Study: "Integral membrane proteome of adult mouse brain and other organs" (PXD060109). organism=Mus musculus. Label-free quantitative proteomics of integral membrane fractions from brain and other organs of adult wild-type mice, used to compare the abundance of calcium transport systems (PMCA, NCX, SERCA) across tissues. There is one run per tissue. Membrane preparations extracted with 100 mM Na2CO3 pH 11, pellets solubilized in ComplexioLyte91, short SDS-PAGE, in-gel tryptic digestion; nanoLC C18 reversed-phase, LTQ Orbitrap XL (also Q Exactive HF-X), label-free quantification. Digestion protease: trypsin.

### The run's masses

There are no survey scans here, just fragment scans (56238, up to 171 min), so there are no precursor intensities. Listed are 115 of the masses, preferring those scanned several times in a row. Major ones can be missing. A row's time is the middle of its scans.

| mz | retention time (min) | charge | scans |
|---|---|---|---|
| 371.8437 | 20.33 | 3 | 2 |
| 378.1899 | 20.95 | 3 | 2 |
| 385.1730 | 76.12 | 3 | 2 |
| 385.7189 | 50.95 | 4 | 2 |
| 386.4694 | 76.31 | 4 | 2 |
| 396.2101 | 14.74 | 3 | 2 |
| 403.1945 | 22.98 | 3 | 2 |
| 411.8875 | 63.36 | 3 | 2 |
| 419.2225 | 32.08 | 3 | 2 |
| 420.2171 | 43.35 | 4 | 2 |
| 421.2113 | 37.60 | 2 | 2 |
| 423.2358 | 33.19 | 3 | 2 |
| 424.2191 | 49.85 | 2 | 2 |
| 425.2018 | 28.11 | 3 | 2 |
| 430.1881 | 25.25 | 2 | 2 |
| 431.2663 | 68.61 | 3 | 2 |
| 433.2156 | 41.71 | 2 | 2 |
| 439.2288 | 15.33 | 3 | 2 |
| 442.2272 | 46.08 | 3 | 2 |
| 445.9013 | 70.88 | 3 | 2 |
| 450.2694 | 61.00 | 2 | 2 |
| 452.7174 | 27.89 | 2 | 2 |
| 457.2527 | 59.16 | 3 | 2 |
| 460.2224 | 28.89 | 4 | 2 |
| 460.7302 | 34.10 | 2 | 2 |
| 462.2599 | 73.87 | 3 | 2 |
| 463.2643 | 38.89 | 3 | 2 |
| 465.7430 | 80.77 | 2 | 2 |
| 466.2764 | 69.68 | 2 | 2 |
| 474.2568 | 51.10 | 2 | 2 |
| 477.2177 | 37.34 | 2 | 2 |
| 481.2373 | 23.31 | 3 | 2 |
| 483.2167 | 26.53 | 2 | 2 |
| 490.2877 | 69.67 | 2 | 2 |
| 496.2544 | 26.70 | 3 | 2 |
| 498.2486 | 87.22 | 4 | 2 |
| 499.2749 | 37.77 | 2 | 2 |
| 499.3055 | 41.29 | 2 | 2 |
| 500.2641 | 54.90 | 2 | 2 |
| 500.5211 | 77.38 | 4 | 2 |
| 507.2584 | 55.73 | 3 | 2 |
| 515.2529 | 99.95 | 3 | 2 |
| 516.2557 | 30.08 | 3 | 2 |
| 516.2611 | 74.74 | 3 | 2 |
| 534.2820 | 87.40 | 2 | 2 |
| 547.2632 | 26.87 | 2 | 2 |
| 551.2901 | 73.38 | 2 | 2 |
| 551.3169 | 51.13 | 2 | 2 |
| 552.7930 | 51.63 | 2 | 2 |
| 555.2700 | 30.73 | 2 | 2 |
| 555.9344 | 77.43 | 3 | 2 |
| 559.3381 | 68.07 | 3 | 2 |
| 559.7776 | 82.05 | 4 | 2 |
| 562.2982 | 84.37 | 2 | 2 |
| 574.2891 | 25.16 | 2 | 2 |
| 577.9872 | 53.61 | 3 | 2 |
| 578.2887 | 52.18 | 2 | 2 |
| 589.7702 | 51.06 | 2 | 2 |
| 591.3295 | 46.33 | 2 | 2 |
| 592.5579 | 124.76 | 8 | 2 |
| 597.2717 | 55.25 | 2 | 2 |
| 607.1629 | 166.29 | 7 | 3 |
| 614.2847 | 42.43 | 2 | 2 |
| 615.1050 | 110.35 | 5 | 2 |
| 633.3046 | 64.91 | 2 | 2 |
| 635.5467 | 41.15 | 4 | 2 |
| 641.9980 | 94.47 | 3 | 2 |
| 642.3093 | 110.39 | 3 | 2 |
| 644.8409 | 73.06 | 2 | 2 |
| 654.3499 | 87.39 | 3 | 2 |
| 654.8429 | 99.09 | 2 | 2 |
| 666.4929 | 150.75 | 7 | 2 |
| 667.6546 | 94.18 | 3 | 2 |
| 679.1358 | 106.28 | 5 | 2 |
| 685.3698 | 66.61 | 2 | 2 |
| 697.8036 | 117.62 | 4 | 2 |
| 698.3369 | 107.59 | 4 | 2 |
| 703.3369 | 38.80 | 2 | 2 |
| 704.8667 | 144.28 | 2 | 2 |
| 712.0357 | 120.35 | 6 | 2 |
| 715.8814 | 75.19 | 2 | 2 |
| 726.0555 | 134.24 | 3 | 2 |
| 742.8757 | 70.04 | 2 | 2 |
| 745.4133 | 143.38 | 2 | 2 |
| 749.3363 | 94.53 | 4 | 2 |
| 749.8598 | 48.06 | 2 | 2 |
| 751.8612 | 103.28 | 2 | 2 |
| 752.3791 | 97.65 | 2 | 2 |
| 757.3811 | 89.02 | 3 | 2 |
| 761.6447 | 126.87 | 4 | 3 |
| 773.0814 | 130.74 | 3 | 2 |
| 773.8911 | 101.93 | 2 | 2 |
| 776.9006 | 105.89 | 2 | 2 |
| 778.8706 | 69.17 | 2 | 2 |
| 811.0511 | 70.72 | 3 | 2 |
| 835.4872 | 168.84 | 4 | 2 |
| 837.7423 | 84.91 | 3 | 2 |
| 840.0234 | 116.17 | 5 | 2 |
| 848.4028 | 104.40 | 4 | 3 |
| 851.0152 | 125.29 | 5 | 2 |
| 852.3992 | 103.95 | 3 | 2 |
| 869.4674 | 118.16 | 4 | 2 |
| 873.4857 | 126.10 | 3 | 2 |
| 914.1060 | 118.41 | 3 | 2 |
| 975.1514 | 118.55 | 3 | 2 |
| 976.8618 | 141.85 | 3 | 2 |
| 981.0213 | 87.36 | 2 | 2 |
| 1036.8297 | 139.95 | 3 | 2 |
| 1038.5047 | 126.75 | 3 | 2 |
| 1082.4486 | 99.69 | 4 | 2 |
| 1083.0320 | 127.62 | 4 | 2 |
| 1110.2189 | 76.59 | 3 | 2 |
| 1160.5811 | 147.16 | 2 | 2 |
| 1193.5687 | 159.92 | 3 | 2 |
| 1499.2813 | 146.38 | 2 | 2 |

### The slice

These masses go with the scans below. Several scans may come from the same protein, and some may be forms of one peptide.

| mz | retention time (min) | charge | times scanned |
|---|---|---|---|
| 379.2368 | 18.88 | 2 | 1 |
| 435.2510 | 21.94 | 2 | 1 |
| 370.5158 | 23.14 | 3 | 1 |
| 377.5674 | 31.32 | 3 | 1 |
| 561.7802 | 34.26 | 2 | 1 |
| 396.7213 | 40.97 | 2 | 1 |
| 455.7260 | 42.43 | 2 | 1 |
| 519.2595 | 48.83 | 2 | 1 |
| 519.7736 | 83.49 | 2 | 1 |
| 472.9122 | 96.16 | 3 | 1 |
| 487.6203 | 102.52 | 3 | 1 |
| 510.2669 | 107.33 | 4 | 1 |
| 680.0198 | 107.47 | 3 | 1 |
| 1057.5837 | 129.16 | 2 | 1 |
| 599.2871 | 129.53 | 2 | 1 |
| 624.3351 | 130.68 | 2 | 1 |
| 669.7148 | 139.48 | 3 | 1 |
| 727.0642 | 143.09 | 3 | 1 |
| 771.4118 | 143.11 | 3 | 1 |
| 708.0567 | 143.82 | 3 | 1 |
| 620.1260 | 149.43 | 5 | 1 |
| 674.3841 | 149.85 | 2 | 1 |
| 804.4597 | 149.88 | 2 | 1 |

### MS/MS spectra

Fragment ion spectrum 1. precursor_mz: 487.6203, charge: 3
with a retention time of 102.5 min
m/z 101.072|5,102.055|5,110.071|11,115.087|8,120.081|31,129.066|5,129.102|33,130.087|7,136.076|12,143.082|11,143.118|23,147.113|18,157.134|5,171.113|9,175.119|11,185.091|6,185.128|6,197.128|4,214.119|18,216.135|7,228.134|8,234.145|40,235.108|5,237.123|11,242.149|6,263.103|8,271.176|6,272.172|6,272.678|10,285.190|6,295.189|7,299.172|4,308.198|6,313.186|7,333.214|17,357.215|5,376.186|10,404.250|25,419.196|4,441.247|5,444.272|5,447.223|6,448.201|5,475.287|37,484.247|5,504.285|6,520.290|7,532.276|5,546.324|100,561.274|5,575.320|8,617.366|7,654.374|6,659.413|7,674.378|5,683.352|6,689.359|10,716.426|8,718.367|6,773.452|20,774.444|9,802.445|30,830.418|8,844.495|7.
Rank 1: LKDFLAGGIAAAVSK (secure, 99%)
Assigned peaks:
147.11 y1 +K
234.15 y2 +S
333.21 y3 +V
404.25 y4 +A
475.29 y5 +A
546.32 y6 +A
659.41 y7 +I
716.43 y8 +G
773.45 y9 +G
844.50 y10 +A
674.38 y14^2+
357.22 b3 +LKD
504.29 b4 +F
617.37 b5 +L
802.45 b8 +AGG
129.10 y1-H2O
130.09 y1-NH3
216.14 y2-H2O
101.07 int AG-CO
115.09 int AA-CO
129.07 int AG
143.08 int AA
143.12 int GI-CO
157.13 int LA-CO
171.11 int GI
185.13 int LA
214.12 int AAA
228.13 int GGI
235.11 int DF-CO
242.15 int LAG
263.10 int DF
299.17 int LAGG
313.19 int GIAA
376.19 int DFL
447.22 int DFLA
120.08 imm F

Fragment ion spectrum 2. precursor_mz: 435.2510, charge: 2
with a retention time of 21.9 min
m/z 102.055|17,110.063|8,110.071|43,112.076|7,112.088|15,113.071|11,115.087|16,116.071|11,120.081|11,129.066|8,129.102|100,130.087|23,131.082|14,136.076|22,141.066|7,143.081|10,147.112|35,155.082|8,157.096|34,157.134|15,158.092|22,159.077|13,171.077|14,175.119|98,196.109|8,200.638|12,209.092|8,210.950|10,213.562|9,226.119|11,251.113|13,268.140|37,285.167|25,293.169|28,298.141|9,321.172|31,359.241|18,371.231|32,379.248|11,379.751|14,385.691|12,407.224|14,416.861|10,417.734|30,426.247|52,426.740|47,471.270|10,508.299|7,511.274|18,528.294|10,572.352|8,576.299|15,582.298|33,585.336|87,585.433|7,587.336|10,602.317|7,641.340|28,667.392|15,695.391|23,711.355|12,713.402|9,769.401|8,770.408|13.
Rank 1: RQEPALR (favoured, 80%); or anything else (outside chance, 20%)
Assigned peaks:
175.12 y1 +R
359.24 y3 +AL
585.34 y5 +EP
293.17 y5^2+
713.40 y6 +Q
285.17 b2 +RQ
582.30 b5 +EPA
695.39 b6 +L
158.09 y1-NH3
268.14 b2-NH3
667.39 a6
426.25 p-H2O^2+
426.74 p-NH3^2+
298.14 int EPA
102.06 imm E
112.09 imm R-NH3

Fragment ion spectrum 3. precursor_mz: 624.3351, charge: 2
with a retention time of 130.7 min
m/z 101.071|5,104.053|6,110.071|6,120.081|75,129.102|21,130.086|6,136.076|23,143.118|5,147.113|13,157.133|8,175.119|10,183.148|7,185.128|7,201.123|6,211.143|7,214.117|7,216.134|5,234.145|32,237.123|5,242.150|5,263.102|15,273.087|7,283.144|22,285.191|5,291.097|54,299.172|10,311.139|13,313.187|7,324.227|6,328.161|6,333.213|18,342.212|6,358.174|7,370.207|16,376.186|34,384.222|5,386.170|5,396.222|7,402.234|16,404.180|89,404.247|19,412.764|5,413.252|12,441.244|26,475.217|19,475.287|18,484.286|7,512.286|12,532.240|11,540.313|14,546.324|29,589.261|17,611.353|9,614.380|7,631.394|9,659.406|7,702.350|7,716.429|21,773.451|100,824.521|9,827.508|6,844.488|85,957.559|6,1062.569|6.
Relative to scan 1, this peptide measures about 213.18 Da lighter. Recurring here: that scan's y3, y4, y5, y6, y7, y8, y9 and y10. Moved by the same mass: scan 1's b4 to 291.10 (b2 here), b5 to 404.18 (b3 here), b8 to 589.26 (b6 here).
Rank 1: [Formyl]-DFLAGGIAAAVSK (probable, 90%)
Assigned peaks:
147.11 y1 +K
234.15 y2 +S
333.21 y3 +V
404.25 y4 +A
475.29 y5 +A
546.32 y6 +A
659.41 y7 +I
716.43 y8 +G
773.45 y9 +G
844.49 y10 +A
291.10 b2 +[Formyl]-DF
404.18 b3 +L
475.22 b4 +A
532.24 b5 +G
589.26 b6 +G
702.35 b7 +I
129.10 y1-H2O
130.09 y1-NH3
216.13 y2-H2O
273.09 b2-H2O
386.17 b3-H2O
263.10 a2
376.19 a3
157.13 int LA-CO
185.13 int LA
214.12 int AAA
242.15 int LAG
299.17 int LAGG
313.19 int GIAA
120.08 imm F

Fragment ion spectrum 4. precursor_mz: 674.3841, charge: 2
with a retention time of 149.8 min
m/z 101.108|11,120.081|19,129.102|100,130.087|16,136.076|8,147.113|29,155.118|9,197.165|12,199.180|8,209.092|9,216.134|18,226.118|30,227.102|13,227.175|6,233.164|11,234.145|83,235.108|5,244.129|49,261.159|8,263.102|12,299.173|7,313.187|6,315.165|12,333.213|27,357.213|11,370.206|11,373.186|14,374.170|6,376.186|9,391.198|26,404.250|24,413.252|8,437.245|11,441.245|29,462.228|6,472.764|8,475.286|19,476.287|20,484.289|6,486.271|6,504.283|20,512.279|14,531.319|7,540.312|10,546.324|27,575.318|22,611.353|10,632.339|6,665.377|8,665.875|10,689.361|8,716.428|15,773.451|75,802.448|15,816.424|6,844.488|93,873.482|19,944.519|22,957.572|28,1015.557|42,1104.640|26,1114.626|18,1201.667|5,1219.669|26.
Against scan 1, this peptide measures about 113.09 Da lighter. Shared peaks include scan 1's y2, y3, y4, y5, y6, y8, y9 and y10. Moved by the same mass: scan 1's b3 to 244.13 (b2 here), b4 to 391.20 (b3 here), b5 to 504.28 (b4 here), b8 to 689.36 (b7 here).
Rank 1: KDFLAGGIAAAVSK (secure, 99%)
Assigned peaks:
147.11 y1 +K
234.15 y2 +S
333.21 y3 +V
404.25 y4 +A
475.29 y5 +A
546.32 y6 +A
716.43 y8 +GI
773.45 y9 +G
844.49 y10 +A
957.57 y11 +L
1104.64 y12 +F
1219.67 y13 +D
244.13 b2 +KD
391.20 b3 +F
504.28 b4 +L
575.32 b5 +A
632.34 b6 +G
689.36 b7 +G
802.45 b8 +I
873.48 b9 +A
437.25 b9^2+
944.52 b10 +A
472.76 b10^2+
1015.56 b11 +A
1114.63 b12 +V
1201.67 b13 +S
129.10 y1-H2O
130.09 y1-NH3
226.12 b2-H2O
227.10 b2-NH3
373.19 b3-H2O
374.17 b3-NH3
486.27 b4-H2O
101.11 a1
216.13 a2
476.29 a4
665.38 p-H2O^2+
665.88 p-NH3^2+
233.16 int FL-CO
235.11 int DF-CO
261.16 int FL
263.10 int DF
299.17 int LAGG
313.19 int GIAA
376.19 int DFL
120.08 imm F

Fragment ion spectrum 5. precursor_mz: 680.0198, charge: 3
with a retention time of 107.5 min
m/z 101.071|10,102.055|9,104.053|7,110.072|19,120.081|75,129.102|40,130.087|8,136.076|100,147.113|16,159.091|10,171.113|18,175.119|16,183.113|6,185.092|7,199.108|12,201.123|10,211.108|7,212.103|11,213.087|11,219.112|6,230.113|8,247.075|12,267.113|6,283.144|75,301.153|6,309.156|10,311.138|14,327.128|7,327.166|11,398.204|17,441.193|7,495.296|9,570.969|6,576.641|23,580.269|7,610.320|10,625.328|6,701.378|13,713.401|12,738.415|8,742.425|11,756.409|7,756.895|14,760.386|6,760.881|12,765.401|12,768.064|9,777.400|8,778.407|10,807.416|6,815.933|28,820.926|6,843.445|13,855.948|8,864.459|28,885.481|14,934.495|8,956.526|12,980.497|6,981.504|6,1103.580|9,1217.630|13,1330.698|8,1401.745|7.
Rank 1: YFPTQALNFAFKDK[Carbamidomethyl]YK (favoured, 70%); or anything else (outside chance, 30%)
Assigned peaks:
147.11 y1 +K
495.30 y3 +K[Carbamidomethyl]Y
610.32 y4 +D
738.42 y5 +K
885.48 y6 +F
956.53 y7 +A
1103.58 y8 +F
1217.63 y9 +N
1330.70 y10 +L
1401.75 y11 +A
701.38 y11^2+
765.40 y12^2+ +Q
815.93 y13^2+ +T
864.46 y14^2+ +P
576.64 y14^3+
311.14 b2 +YF
129.10 y1-H2O
130.09 y1-NH3
756.41 y12-H2O^2+
756.90 y12-NH3^2+
807.42 y13-NH3^2+
283.14 a2
171.11 int PT-CO
199.11 int PT
212.10 int TQ-H2O
219.11 int FA
230.11 int TQ
301.15 int DK[Carbamidomethyl]
309.16 int PTQ-H2O
327.17 int PTQ
398.20 int PTQA
625.33 int PTQALN
101.07 imm Q
120.08 imm F
136.08 imm Y

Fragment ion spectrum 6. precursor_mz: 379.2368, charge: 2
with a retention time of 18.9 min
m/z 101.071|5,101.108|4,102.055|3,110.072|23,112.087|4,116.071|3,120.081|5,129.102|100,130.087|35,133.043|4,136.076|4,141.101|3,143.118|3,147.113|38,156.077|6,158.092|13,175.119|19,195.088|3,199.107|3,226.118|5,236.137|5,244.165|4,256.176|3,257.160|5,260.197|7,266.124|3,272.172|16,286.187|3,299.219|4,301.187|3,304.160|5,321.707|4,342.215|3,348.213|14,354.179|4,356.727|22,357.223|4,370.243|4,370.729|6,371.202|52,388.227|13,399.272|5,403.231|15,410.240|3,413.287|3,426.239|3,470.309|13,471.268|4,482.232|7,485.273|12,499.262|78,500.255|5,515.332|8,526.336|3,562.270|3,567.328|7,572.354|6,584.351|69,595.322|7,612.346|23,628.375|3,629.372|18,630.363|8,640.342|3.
Rank 1: KGQGLVR (probable, 95%)
Assigned peaks:
175.12 y1 +R
572.35 y5
629.37 y6 +G
371.20 b4
158.09 y1-NH3
256.18 y2-H2O
257.16 y2-NH3
370.24 y3-NH3
612.35 y6-NH3
354.18 b4-NH3
101.11 a1
286.19 a3
370.73 p-NH3^2+
101.07 imm Q
112.09 imm R-NH3

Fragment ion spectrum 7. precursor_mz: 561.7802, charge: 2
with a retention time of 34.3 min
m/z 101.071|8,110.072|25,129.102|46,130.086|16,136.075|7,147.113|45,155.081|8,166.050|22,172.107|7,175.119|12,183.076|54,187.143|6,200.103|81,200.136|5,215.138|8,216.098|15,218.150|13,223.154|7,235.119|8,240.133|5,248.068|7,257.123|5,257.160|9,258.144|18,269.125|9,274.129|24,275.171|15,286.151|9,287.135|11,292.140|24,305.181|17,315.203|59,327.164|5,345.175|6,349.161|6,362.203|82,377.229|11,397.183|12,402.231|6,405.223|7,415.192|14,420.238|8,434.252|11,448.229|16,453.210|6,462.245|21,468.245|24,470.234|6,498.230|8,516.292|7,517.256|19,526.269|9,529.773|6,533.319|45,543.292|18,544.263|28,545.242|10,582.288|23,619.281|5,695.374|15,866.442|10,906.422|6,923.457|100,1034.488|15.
Rank 1: AQGGNLNYSAK (secure, 99%)
Assigned peaks:
147.11 y1 +K
218.15 y2 +A
305.18 y3 +S
468.25 y4 +Y
582.29 y5 +N
695.37 y6 +L
866.44 y8 +GN
923.46 y9 +G
200.10 b2 +AQ
257.12 b3 +G
129.10 y1-H2O
130.09 y1-NH3
906.42 y9-NH3
1034.49 y10-NH3
517.26 y10-H2O^2+
183.08 b2-NH3
172.11 a2
101.07 imm Q
136.08 imm Y

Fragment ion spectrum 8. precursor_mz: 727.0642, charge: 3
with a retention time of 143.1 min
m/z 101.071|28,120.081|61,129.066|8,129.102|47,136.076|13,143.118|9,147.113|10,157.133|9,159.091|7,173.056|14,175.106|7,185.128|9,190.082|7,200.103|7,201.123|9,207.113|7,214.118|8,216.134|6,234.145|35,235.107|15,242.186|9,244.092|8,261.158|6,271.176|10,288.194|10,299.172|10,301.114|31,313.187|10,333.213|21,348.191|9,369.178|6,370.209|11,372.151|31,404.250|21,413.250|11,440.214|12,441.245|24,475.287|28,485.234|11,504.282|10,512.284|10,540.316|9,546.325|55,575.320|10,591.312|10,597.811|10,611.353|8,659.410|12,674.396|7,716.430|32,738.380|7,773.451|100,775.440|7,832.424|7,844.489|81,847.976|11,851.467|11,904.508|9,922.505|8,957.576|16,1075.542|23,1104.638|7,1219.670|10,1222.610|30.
Compared with scan 1, the neutral mass is about 718.33 Da heavier. The peaks in common include that scan's y3, y4, y5, y6, y7, y8, y9 and y10. Moved by the same mass: that scan's b3 to 1075.54 (b10 here), b4 to 1222.61 (b11 here).
Rank 1: GDQALSFLKDFLAGGIAAAVSK (secure, 99%)
Assigned peaks:
147.11 y1 +K
234.15 y2 +S
333.21 y3 +V
404.25 y4 +A
475.29 y5 +A
546.33 y6 +A
659.41 y7 +I
716.43 y8 +G
773.45 y9 +G
844.49 y10 +A
957.58 y11 +L
1104.64 y12 +F
1219.67 y13 +D
847.98 y17^2+
173.06 b2 +GD
301.11 b3 +Q
372.15 b4 +A
485.23 b5 +L
832.42 b8 +SFL
1075.54 b10 +KD
1222.61 b11 +F
129.10 y1-H2O
216.13 y2-H2O
129.07 int AG
157.13 int AL-CO
185.13 int AL
200.10 int QA
201.12 int LS
207.11 int SF-CO
214.12 int AAA
235.11 int SF
242.19 int LK
244.09 int DQ
261.16 int FL
299.17 int LAGG
313.19 int QAL
348.19 int LSF
504.28 int FLKD
101.07 imm Q
120.08 imm F

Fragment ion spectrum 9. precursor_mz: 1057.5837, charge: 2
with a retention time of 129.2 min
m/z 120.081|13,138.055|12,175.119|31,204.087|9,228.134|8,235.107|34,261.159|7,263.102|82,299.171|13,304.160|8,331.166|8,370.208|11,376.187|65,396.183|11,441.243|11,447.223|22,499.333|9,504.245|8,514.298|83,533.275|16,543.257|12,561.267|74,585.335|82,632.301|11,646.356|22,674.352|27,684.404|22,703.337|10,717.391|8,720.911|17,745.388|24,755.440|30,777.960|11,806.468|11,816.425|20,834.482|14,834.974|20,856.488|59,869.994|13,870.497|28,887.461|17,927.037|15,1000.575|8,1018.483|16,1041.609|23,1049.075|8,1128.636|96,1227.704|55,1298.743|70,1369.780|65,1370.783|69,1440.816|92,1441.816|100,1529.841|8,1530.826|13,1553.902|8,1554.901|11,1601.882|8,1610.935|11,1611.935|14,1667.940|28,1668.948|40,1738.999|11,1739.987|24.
Rank 1: DFLAGGIAAAVSK[Carbamidomethyl]TAVAPIER (probable, 90%)
Assigned peaks:
175.12 y1 +R
304.16 y2 +E
514.30 y4 +PI
585.34 y5 +A
684.40 y6 +V
755.44 y7 +A
856.49 y8 +T
1041.61 y9 +K[Carbamidomethyl]
1128.64 y10 +S
1227.70 y11 +V
1298.74 y12 +A
1369.78 y13 +A
1440.82 y14 +A
720.91 y14^2+
1553.90 y15 +I
1610.94 y16 +G
1667.94 y17 +G
834.48 y17^2+
869.99 y18^2+ +A
263.10 b2 +DF
376.19 b3 +L
447.22 b4 +A
504.25 b5 +G
561.27 b6 +G
674.35 b7 +I
745.39 b8 +A
816.43 b9 +A
887.46 b10 +A
1529.84 b16
543.26 b6-H2O
235.11 a2
533.28 a6
646.36 a7
717.39 a8
1049.08 p-NH3^2+
228.13 int GGI
261.16 int FL
299.17 int LAGG
120.08 imm F
1370.78 y13 iso1
1441.82 y14 iso1
1554.90 y15 iso1
1611.94 y16 iso1
1668.95 y17 iso1

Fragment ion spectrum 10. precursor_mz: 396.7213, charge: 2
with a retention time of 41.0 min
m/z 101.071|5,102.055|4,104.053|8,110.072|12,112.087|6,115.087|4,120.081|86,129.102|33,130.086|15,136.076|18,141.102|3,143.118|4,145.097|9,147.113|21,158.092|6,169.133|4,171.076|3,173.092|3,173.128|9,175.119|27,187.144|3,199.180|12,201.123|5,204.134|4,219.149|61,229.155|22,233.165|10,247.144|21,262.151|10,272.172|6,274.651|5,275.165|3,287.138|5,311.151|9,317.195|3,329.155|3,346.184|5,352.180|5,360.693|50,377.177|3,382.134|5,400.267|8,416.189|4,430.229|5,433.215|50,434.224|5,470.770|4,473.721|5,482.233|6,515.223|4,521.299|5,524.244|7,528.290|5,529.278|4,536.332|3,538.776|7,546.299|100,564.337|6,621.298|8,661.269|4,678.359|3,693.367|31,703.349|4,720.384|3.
Rank 1: VFISNGR (probable, 95%)
Assigned peaks:
175.12 y1 +R
346.18 y3 +NG
433.22 y4 +S
546.30 y5 +I
693.37 y6 +F
247.14 b2 +VF
158.09 y1-NH3
329.16 y3-NH3
416.19 y4-NH3
528.29 y5-H2O
529.28 y5-NH3
219.15 a2
173.13 int IS-CO
201.12 int IS
112.09 imm R-NH3
120.08 imm F

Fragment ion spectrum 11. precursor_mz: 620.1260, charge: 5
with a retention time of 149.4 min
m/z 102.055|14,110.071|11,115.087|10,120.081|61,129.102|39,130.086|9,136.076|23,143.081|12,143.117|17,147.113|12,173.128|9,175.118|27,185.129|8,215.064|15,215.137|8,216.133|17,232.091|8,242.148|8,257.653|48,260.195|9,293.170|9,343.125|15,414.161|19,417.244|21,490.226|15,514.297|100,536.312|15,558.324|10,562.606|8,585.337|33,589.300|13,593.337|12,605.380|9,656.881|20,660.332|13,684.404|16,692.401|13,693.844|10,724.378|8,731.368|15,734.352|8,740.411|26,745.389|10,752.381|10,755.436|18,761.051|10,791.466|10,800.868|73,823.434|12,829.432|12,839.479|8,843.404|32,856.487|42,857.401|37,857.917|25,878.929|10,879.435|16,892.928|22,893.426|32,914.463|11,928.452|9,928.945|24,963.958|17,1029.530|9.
Compared with scan 9, this peptide measures about 982.44 Da heavier. Recurring here: that scan's y1, y4, y5, y6, y7 and y8.
Rank 1: GDQALS[Phospho]FLKDFLAGGIAAAVSKTAVAPIER (favoured, 70%); or anything else (outside chance, 30%)
Assigned peaks:
175.12 y1 +R
417.24 y3 +IE
514.30 y4 +P
257.65 y4^2+
585.34 y5 +A
293.17 y5^2+
684.40 y6 +V
755.44 y7 +A
856.49 y8 +T
536.31 y10^2+ +SK
656.88 y13^2+ +AAV
692.40 y14^2+ +A
800.87 b15^2+
857.40 b16^2+ +I
892.93 b17^2+ +A
928.45 b18^2+ +A
963.96 b19^2+ +A
115.09 int AA-CO
143.08 int AA
185.13 int AL
216.13 int SK
242.15 int LAG
102.06 imm E
120.08 imm F
893.43 b17^2+ iso1

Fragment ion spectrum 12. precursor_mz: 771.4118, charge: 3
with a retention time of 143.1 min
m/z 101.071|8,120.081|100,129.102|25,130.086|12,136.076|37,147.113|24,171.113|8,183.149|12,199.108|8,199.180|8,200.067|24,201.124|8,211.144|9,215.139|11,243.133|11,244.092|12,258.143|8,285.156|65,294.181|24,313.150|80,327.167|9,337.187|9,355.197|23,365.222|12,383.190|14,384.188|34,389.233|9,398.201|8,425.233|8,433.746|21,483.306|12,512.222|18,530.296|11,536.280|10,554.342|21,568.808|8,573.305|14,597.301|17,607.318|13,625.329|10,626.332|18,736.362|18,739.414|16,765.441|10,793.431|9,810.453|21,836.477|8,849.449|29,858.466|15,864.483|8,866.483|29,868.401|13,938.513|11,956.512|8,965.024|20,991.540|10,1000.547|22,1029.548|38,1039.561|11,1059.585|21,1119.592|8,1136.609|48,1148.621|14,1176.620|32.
Rank 1: [Formyl]-GNLANVIRYFPTQALNFAFK (probable, 90%)
Assigned peaks:
147.11 y1 +K
294.18 y2 +F
365.22 y3 +A
626.33 y5 +NF
739.41 y6 +L
810.45 y7 +A
938.51 y8 +Q
1039.56 y9 +T
1136.61 y10 +P
568.81 y10^2+
858.47 y14^2+
965.02 y16^2+ +NV
1000.55 y17^2+ +A
200.07 b2 +[Formyl]-GN
313.15 b3 +L
384.19 b4 +A
597.30 b6 +NV
866.48 b8 +IR
433.75 b8^2+
1029.55 b9 +Y
1176.62 b10 +F
129.10 y1-H2O
130.09 y1-NH3
793.43 y7-NH3
1119.59 y10-NH3
956.51 y16-NH3^2+
991.54 y17-H2O^2+
849.45 b8-NH3
425.23 b8-NH3^2+
285.16 a3
1148.62 a10
171.11 int PT-CO
199.11 int PT
327.17 int PTQ
398.20 int PTQA
483.31 int NVIR
625.33 int PTQALN
101.07 imm Q
120.08 imm F
136.08 imm Y

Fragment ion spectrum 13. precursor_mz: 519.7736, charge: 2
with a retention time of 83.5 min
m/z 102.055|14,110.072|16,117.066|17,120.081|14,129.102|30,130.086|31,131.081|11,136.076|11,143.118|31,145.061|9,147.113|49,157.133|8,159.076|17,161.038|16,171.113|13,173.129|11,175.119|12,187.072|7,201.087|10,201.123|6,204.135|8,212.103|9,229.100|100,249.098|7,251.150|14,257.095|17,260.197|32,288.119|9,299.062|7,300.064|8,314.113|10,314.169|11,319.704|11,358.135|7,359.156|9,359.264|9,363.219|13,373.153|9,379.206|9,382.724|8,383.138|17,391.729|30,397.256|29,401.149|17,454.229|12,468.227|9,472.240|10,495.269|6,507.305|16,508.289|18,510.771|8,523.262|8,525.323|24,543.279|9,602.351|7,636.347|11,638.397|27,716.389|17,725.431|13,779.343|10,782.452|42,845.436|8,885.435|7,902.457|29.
Rank 1: C[Pyro-carbamidomethyl]IGSIQHLK (favoured, 70%); or anything else (outside chance, 30%)
Assigned peaks:
147.11 y1 +K
260.20 y2 +L
397.26 y3 +H
638.40 y5 +IQ
319.70 y5^2+
725.43 y6 +S
363.22 y6^2+
782.45 y7 +G
391.73 y7^2+
257.10 b2 +C[Pyro-carbamidomethyl]I
314.11 b3 +G
401.15 b4 +S
779.34 b7 +IQH
129.10 y1-H2O
130.09 y1-NH3
507.31 y4-H2O
508.29 y4-NH3
382.72 y7-H2O^2+
383.14 b4-H2O
229.10 a2
373.15 a4
510.77 p-H2O^2+
117.07 int GS-CO
143.12 int IG-CO
145.06 int GS
171.11 int IG
173.13 int SI-CO
201.12 int SI
251.15 int HL
379.21 int IQH
110.07 imm H

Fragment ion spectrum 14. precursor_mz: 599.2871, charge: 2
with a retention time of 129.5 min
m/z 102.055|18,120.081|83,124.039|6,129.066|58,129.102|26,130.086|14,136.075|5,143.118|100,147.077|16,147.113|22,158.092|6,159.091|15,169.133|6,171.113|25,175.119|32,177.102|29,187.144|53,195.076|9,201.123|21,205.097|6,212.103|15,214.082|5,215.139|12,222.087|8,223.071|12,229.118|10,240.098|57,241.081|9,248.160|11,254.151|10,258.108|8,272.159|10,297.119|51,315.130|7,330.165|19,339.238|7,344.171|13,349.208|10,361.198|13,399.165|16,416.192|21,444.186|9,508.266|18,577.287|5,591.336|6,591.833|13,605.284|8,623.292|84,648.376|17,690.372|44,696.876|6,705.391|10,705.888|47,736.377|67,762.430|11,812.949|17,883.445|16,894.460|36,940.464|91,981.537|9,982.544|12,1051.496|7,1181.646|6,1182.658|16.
Rank 1: EQGFLS[Formyl]FWR (probable, 90%)
Assigned peaks:
175.12 y1 +R
361.20 y2 +W
508.27 y3 +F
623.29 y4 +S[Formyl]
736.38 y5 +L
883.45 y6 +F
940.46 y7 +G
258.11 b2 +EQ
315.13 b3 +G
158.09 y1-NH3
344.17 y2-NH3
605.28 y4-H2O
1051.50 y8-NH3
240.10 b2-H2O
241.08 b2-NH3
297.12 b3-H2O
444.19 b4-H2O
102.06 a1
177.10 int GF-CO
201.12 int LS[Formyl]-CO
205.10 int GF
229.12 int LS[Formyl]
120.08 imm F
159.09 imm W

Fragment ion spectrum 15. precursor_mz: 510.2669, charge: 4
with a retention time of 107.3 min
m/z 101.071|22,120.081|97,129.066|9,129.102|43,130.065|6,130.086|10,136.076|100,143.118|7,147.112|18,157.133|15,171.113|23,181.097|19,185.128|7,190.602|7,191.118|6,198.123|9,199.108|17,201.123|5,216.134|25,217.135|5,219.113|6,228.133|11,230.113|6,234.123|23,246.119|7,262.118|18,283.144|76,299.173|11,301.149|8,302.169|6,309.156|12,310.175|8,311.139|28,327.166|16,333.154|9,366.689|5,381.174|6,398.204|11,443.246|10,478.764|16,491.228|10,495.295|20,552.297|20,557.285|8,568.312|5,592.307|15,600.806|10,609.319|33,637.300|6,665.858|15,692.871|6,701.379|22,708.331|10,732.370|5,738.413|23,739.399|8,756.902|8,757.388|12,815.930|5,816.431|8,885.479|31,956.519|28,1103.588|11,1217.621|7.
Rank 1: YFPTQALNFAFKDK[Carbamidomethyl]YK (probable, 85%); or anything else (outside chance, 15%)
Assigned peaks:
147.11 y1 +K
310.18 y2 +Y
495.30 y3 +K[Carbamidomethyl]
738.41 y5 +KD
885.48 y6 +F
443.25 y6^2+
956.52 y7 +A
478.76 y7^2+
1103.59 y8 +F
552.30 y8^2+
1217.62 y9 +N
609.32 y9^2+
665.86 y10^2+ +L
701.38 y11^2+ +A
815.93 y13^2+ +TQ
311.14 b2 +YF
637.30 b5 +PTQ
708.33 b6 +A
129.10 y1-H2O
130.09 y1-NH3
592.31 y4-H2O
600.81 y9-NH3^2+
692.87 y11-NH3^2+
756.90 y12-NH3^2+
491.23 b4-H2O
283.14 a2
157.13 int AL-CO
171.11 int PT-CO
181.10 int PT-H2O
185.13 int AL
191.12 int FA-CO
199.11 int PT
219.11 int FA
228.13 int LN
230.11 int TQ
234.12 int NF-CO
262.12 int NF
299.17 int ALN
301.15 int DK[Carbamidomethyl]
309.16 int PTQ-H2O
327.17 int PTQ
333.15 int NFA
398.20 int PTQA
101.07 imm Q
120.08 imm F
136.08 imm Y
816.43 y13^2+ iso1

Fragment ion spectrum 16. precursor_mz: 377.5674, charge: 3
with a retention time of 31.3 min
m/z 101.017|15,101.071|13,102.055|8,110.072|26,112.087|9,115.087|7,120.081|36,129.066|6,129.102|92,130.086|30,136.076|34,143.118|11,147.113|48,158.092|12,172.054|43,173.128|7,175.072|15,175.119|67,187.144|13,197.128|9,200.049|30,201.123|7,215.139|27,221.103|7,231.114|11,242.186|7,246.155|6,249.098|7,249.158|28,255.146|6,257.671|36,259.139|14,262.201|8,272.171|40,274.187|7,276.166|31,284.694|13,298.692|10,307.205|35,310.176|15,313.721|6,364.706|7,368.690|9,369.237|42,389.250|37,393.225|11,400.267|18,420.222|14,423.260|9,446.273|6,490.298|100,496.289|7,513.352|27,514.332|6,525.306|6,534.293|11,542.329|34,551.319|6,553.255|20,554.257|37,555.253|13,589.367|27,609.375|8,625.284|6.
Rank 1: KKDAVVTITR (secure, 99%)
Assigned peaks:
175.12 y1 +R
276.17 y2 +T
389.25 y3 +I
490.30 y4 +T
589.37 y5 +V
129.10 b2^2+ +KK
542.33 b5 +DAV
158.09 y1-NH3
259.14 y2-NH3
525.31 b5-NH3
514.33 a5
112.09 imm R-NH3

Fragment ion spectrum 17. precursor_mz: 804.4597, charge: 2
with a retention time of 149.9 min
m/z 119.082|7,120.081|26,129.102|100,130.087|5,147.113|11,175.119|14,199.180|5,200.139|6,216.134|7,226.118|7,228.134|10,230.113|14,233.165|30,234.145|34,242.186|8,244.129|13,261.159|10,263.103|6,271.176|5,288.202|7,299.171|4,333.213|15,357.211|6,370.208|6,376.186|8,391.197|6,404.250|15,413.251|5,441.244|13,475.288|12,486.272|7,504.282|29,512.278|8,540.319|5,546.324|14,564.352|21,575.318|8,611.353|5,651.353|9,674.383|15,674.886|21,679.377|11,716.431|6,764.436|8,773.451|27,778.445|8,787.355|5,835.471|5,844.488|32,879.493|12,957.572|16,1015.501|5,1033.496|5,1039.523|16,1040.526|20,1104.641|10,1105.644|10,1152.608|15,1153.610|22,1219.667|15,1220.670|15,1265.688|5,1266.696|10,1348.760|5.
Compared with scan 1, this peptide measures about 147.07 Da heavier. Shared peaks include scan 1's y3, y4, y5, y6, y8, y9, y10 and y14^2+. Moved by the same mass: scan 1's b3 to 504.28 (b4 here), b4 to 651.35 (b5 here), b5 to 764.44 (b6 here).
Rank 1: FLKDFLAGGIAAAVSK (secure, 99%)
Assigned peaks:
147.11 y1 +K
234.15 y2 +S
333.21 y3 +V
404.25 y4 +A
475.29 y5 +A
546.32 y6 +A
716.43 y8 +GI
773.45 y9 +G
844.49 y10 +A
957.57 y11 +L
1104.64 y12 +F
1219.67 y13 +D
674.38 y14^2+ +K
261.16 b2 +FL
504.28 b4 +KD
651.35 b5 +F
764.44 b6 +L
835.47 b7 +A
129.10 y1-H2O
130.09 y1-NH3
216.13 y2-H2O
486.27 b4-H2O
679.38 b14-NH3^2+
233.17 a2
228.13 int GGI
242.19 int LK
244.13 int KD
263.10 int DF
299.17 int LAGG
357.21 int LKD
376.19 int DFL
391.20 int KDF
120.08 imm F
674.89 y14^2+ iso1
1105.64 y12 iso1
1220.67 y13 iso1

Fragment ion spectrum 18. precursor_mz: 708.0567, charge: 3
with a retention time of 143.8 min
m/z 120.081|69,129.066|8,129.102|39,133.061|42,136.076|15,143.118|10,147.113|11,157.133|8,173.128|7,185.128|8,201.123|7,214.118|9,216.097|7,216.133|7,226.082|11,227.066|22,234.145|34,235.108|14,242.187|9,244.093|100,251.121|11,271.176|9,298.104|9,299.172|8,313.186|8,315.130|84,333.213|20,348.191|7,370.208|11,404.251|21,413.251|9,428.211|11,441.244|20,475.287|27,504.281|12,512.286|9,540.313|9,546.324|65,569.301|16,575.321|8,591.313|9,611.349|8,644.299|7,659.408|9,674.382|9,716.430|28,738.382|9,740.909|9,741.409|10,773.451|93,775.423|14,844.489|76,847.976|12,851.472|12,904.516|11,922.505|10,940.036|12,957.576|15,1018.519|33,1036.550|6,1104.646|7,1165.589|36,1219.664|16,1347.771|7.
Relative to scan 8, this peptide measures about 57.02 Da lighter. Shared peaks include scan 8's y7, y8, y9, y10, y11, y12, y13 and y17^2+. Shifted by that mass: scan 8's b3 to 244.09 (b2 here), b4 to 315.13 (b3 here), b5 to 428.21 (b4 here), b10 to 1018.52 (b9 here), b11 to 1165.59 (b10 here).
Rank 1: DQALSFLKDFLAGGIAAAVSK (secure, 99%)
Assigned peaks:
147.11 y1 +K
234.15 y2 +S
333.21 y3 +V
404.25 y4 +A
475.29 y5 +A
546.32 y6 +A
659.41 y7 +I
716.43 y8 +G
773.45 y9 +G
844.49 y10 +A
957.58 y11 +L
1104.65 y12 +F
1219.66 y13 +D
1347.77 y14 +K
674.38 y14^2+
847.98 y17^2+ +SFL
904.52 y18^2+ +L
940.04 y19^2+ +A
244.09 b2 +DQ
315.13 b3 +A
428.21 b4 +L
1018.52 b9
1165.59 b10 +F
129.10 y1-H2O
216.13 y2-H2O
226.08 b2-H2O
227.07 b2-NH3
298.10 b3-NH3
644.30 b6-H2O
216.10 a2
129.07 int AG
157.13 int AL-CO
173.13 int LS-CO
185.13 int AL
201.12 int LS
214.12 int AAA
235.11 int SF
242.19 int LK
299.17 int LAGG
313.19 int QAL
348.19 int LSF
504.28 int FLKD
120.08 imm F

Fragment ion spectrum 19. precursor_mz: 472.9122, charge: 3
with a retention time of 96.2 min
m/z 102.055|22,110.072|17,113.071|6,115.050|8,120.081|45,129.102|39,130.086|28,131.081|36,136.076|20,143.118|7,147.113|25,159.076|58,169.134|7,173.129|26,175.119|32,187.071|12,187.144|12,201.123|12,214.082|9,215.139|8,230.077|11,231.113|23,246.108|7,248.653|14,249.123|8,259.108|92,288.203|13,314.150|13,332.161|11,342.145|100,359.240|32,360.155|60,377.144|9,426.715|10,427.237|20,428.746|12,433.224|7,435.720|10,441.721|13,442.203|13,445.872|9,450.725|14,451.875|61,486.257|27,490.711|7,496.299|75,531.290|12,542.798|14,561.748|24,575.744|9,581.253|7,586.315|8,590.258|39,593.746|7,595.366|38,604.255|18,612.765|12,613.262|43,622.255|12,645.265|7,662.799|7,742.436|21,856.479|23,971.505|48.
Rank 1: TGSSIDNFVHALR (secure, 99%)
Assigned peaks:
175.12 y1 +R
288.20 y2 +L
359.24 y3 +A
496.30 y4 +H
248.65 y4^2+
595.37 y5 +V
742.44 y6 +F
856.48 y7 +N
428.75 y7^2+
971.51 y8 +D
486.26 y8^2+
542.80 y9^2+ +I
586.32 y10^2+ +S
159.08 b2 +TG
246.11 b3 +S
131.08 a2
377.14 int DNF
110.07 imm H
120.08 imm F

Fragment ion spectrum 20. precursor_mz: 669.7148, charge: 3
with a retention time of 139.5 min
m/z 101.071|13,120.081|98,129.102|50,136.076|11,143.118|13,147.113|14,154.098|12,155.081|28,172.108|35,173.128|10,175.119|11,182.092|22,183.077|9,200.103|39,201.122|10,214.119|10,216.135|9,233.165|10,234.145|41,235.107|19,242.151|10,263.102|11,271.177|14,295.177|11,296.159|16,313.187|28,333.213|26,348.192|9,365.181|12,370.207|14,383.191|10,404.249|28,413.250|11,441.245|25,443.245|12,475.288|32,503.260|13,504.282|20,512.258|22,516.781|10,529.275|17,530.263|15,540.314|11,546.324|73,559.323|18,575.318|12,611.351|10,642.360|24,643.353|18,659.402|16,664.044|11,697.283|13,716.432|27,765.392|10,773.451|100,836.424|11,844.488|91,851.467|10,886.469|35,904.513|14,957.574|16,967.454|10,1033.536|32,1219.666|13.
Relative to scan 18, this peptide measures about 115.03 Da lighter. Shared peaks include that scan's y6, y7, y8, y9, y10, y11, y13 and y18^2+. Shifted by that mass: that scan's b3 to 200.10 (b2 here), b4 to 313.19 (b3 here).
Rank 1: QALSFLKDFLAGGIAAAVSK (secure, 99%)
Assigned peaks:
147.11 y1 +K
234.15 y2 +S
333.21 y3 +V
404.25 y4 +A
475.29 y5 +A
546.32 y6 +A
659.40 y7 +I
716.43 y8 +G
773.45 y9 +G
844.49 y10 +A
957.57 y11 +L
1219.67 y13 +DF
904.51 y18^2+
200.10 b2 +QA
313.19 b3 +L
129.10 y1-H2O
216.14 y2-H2O
182.09 b2-H2O
183.08 b2-NH3
295.18 b3-H2O
296.16 b3-NH3
383.19 b4-NH3
529.28 b5-H2O
530.26 b5-NH3
642.36 b6-H2O
886.47 b8-NH3
443.25 b8-H2O^2+
1033.54 b9-NH3
516.78 b9-H2O^2+
101.07 a1
172.11 a2
664.04 p-NH3^3+
173.13 int LS-CO
201.12 int LS
214.12 int AAA
235.11 int SF
242.15 int LAG
263.10 int DF
348.19 int LSF
504.28 int FLKD
120.08 imm F

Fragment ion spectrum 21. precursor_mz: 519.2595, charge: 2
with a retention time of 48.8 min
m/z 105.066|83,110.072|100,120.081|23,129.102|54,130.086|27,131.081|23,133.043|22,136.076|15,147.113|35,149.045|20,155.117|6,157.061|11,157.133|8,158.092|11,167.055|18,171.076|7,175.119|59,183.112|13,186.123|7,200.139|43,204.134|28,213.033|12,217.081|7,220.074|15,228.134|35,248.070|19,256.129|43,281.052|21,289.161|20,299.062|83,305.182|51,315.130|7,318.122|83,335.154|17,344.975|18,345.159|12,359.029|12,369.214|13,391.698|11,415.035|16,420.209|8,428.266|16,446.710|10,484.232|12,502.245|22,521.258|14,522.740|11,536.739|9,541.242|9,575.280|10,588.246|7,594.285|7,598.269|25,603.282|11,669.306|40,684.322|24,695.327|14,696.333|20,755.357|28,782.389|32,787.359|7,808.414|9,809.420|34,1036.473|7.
Rank 1: [Formyl]-AGVLAGHDNR (favoured, 80%); or anything else (outside chance, 20%)
Assigned peaks:
175.12 y1 +R
289.16 y2 +N
541.24 y4 +HD
598.27 y5 +G
669.31 y6 +A
335.15 y6^2+
782.39 y7 +L
391.70 y7^2+
157.06 b2 +[Formyl]-AG
256.13 b3 +V
369.21 b4 +L
158.09 y1-NH3
228.13 a3
110.07 imm H

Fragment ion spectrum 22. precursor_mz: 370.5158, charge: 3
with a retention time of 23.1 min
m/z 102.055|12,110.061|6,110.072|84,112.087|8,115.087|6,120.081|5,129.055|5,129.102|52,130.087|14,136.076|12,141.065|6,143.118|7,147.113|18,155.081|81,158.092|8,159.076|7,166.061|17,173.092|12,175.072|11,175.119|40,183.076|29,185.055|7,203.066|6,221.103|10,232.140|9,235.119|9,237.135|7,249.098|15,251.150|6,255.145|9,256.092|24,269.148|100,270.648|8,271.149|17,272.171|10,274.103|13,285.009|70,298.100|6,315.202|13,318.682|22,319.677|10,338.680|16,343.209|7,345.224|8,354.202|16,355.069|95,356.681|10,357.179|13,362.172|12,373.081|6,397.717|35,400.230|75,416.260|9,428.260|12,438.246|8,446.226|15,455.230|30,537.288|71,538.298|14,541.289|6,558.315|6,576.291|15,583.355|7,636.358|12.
Rank 1: EADSAVHGAPR (secure, 99%)
Assigned peaks:
175.12 y1 +R
272.17 y2 +P
343.21 y3 +A
400.23 y4 +G
537.29 y5 +H
269.15 y5^2+
636.36 y6 +V
318.68 y6^2+
354.20 y7^2+ +A
397.72 y8^2+ +S
455.23 y9^2+ +D
158.09 y1-NH3
255.15 y2-NH3
446.23 y9-H2O^2+
183.08 b2-H2O
298.10 b3-H2O
102.06 a1
173.09 a2
141.07 int SA-H2O
159.08 int SA
175.07 int DS-CO
185.06 int DS-H2O
203.07 int DS
237.14 int VH
256.09 int ADS-H2O
274.10 int ADS
110.07 imm H
112.09 imm R-NH3

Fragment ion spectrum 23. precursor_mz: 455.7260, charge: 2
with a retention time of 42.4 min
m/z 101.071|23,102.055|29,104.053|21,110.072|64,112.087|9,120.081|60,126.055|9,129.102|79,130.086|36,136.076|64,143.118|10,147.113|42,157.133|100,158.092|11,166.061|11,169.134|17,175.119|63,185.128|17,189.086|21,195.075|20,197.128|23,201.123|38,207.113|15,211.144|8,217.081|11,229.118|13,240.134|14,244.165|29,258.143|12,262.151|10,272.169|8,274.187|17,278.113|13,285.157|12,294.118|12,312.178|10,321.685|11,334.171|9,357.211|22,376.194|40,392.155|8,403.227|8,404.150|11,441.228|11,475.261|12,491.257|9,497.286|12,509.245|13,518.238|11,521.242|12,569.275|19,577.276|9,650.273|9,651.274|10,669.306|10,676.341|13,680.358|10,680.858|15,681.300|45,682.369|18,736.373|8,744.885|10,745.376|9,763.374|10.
Rank 1: FSVAC[Propionamide]NAK (uncertain, 45%); or anything else (uncertain, 55%)
Assigned peaks:
147.11 y1 +K
577.28 y5
676.34 y6 +V
763.37 y7 +S
334.17 b3 +FSV
129.10 y1-H2O
130.09 y1-NH3
201.12 y2-NH3
745.38 y7-H2O
207.11 a2
120.08 imm F

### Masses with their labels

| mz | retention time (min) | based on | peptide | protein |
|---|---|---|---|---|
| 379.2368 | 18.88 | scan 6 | KGQGLVR | Fam110d |
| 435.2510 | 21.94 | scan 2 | RQEPALR (uncertain) | Fam110d, if the peptide is right |
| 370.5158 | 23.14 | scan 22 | EADSAVHGAPR | Mfsd1 |
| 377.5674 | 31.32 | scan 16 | KKDAVVTITR | Abca9 |
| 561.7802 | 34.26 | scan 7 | AQGGNLNYSAK | Mfsd1 |
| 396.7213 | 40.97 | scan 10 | VFISNGR | Abca9 (or a close relative) |
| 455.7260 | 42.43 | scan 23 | FSVAC[Propionamide]NAK (only a guess) | Abca9, if the peptide is right |
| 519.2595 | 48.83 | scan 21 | [Formyl]-AGVLAGHDNR (uncertain) | Gnb1 (or a close relative), if the peptide is right |
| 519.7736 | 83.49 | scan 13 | C[Pyro-carbamidomethyl]IGSIQHLK (uncertain) | Abca9 (or a close relative), if the peptide is right |
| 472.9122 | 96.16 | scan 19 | TGSSIDNFVHALR | Abca9 |
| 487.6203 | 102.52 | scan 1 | LKDFLAGGIAAAVSK | Slc25a4 |
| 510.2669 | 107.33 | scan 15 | YFPTQALNFAFKDK[Carbamidomethyl]YK | Slc25a4 (or a close relative) |
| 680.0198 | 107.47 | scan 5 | YFPTQALNFAFKDK[Carbamidomethyl]YK (uncertain) | Slc25a4 (or a close relative), if the peptide is right |
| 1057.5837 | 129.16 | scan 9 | DFLAGGIAAAVSK[Carbamidomethyl]TAVAPIER | Slc25a4 |
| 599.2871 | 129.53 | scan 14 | EQGFLS[Formyl]FWR | Slc25a4 |
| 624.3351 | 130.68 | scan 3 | [Formyl]-DFLAGGIAAAVSK | Slc25a4 |
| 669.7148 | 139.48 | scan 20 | QALSFLKDFLAGGIAAAVSK | Slc25a4 |
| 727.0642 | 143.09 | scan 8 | GDQALSFLKDFLAGGIAAAVSK | Slc25a4 |
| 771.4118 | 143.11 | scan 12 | [Formyl]-GNLANVIRYFPTQALNFAFK | Slc25a4 (or a close relative) |
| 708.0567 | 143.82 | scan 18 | DQALSFLKDFLAGGIAAAVSK | Slc25a4 |
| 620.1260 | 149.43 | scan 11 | GDQALS[Phospho]FLKDFLAGGIAAAVSKTAVAPIER (uncertain) | Slc25a4, if the peptide is right |
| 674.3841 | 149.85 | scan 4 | KDFLAGGIAAAVSK | Slc25a4 |
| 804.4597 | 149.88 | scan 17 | FLKDFLAGGIAAAVSK | Slc25a4 |

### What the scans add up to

- Scans 1, 3, 4, 8, 9, 12, 14, 15, 17, 18 and 20: 11 peptides of ADP/ATP translocase 1 (Slc25a4, P48962). These scans cover residues 2-31 and 64-96 of its 298 residues. 2 of the peptides could also come from a close relative. Scans 5 and 11 may belong here too.
- Scans 7 and 22: 2 peptides of Lysosomal dipeptide transporter MFSD1 (Mfsd1, Q9DC37). These scans cover residues 17-27 and 443-453 of its 464 residues.
- Scans 10, 16 and 19: 3 peptides of ATP-binding cassette sub-family A member 9 (Abca9, Q8K449). These scans cover residues 687-693, 921-933 and 1393-1402 of its 1623 residues. 1 of the peptides could also come from a close relative. Scans 13 and 23 may belong here too.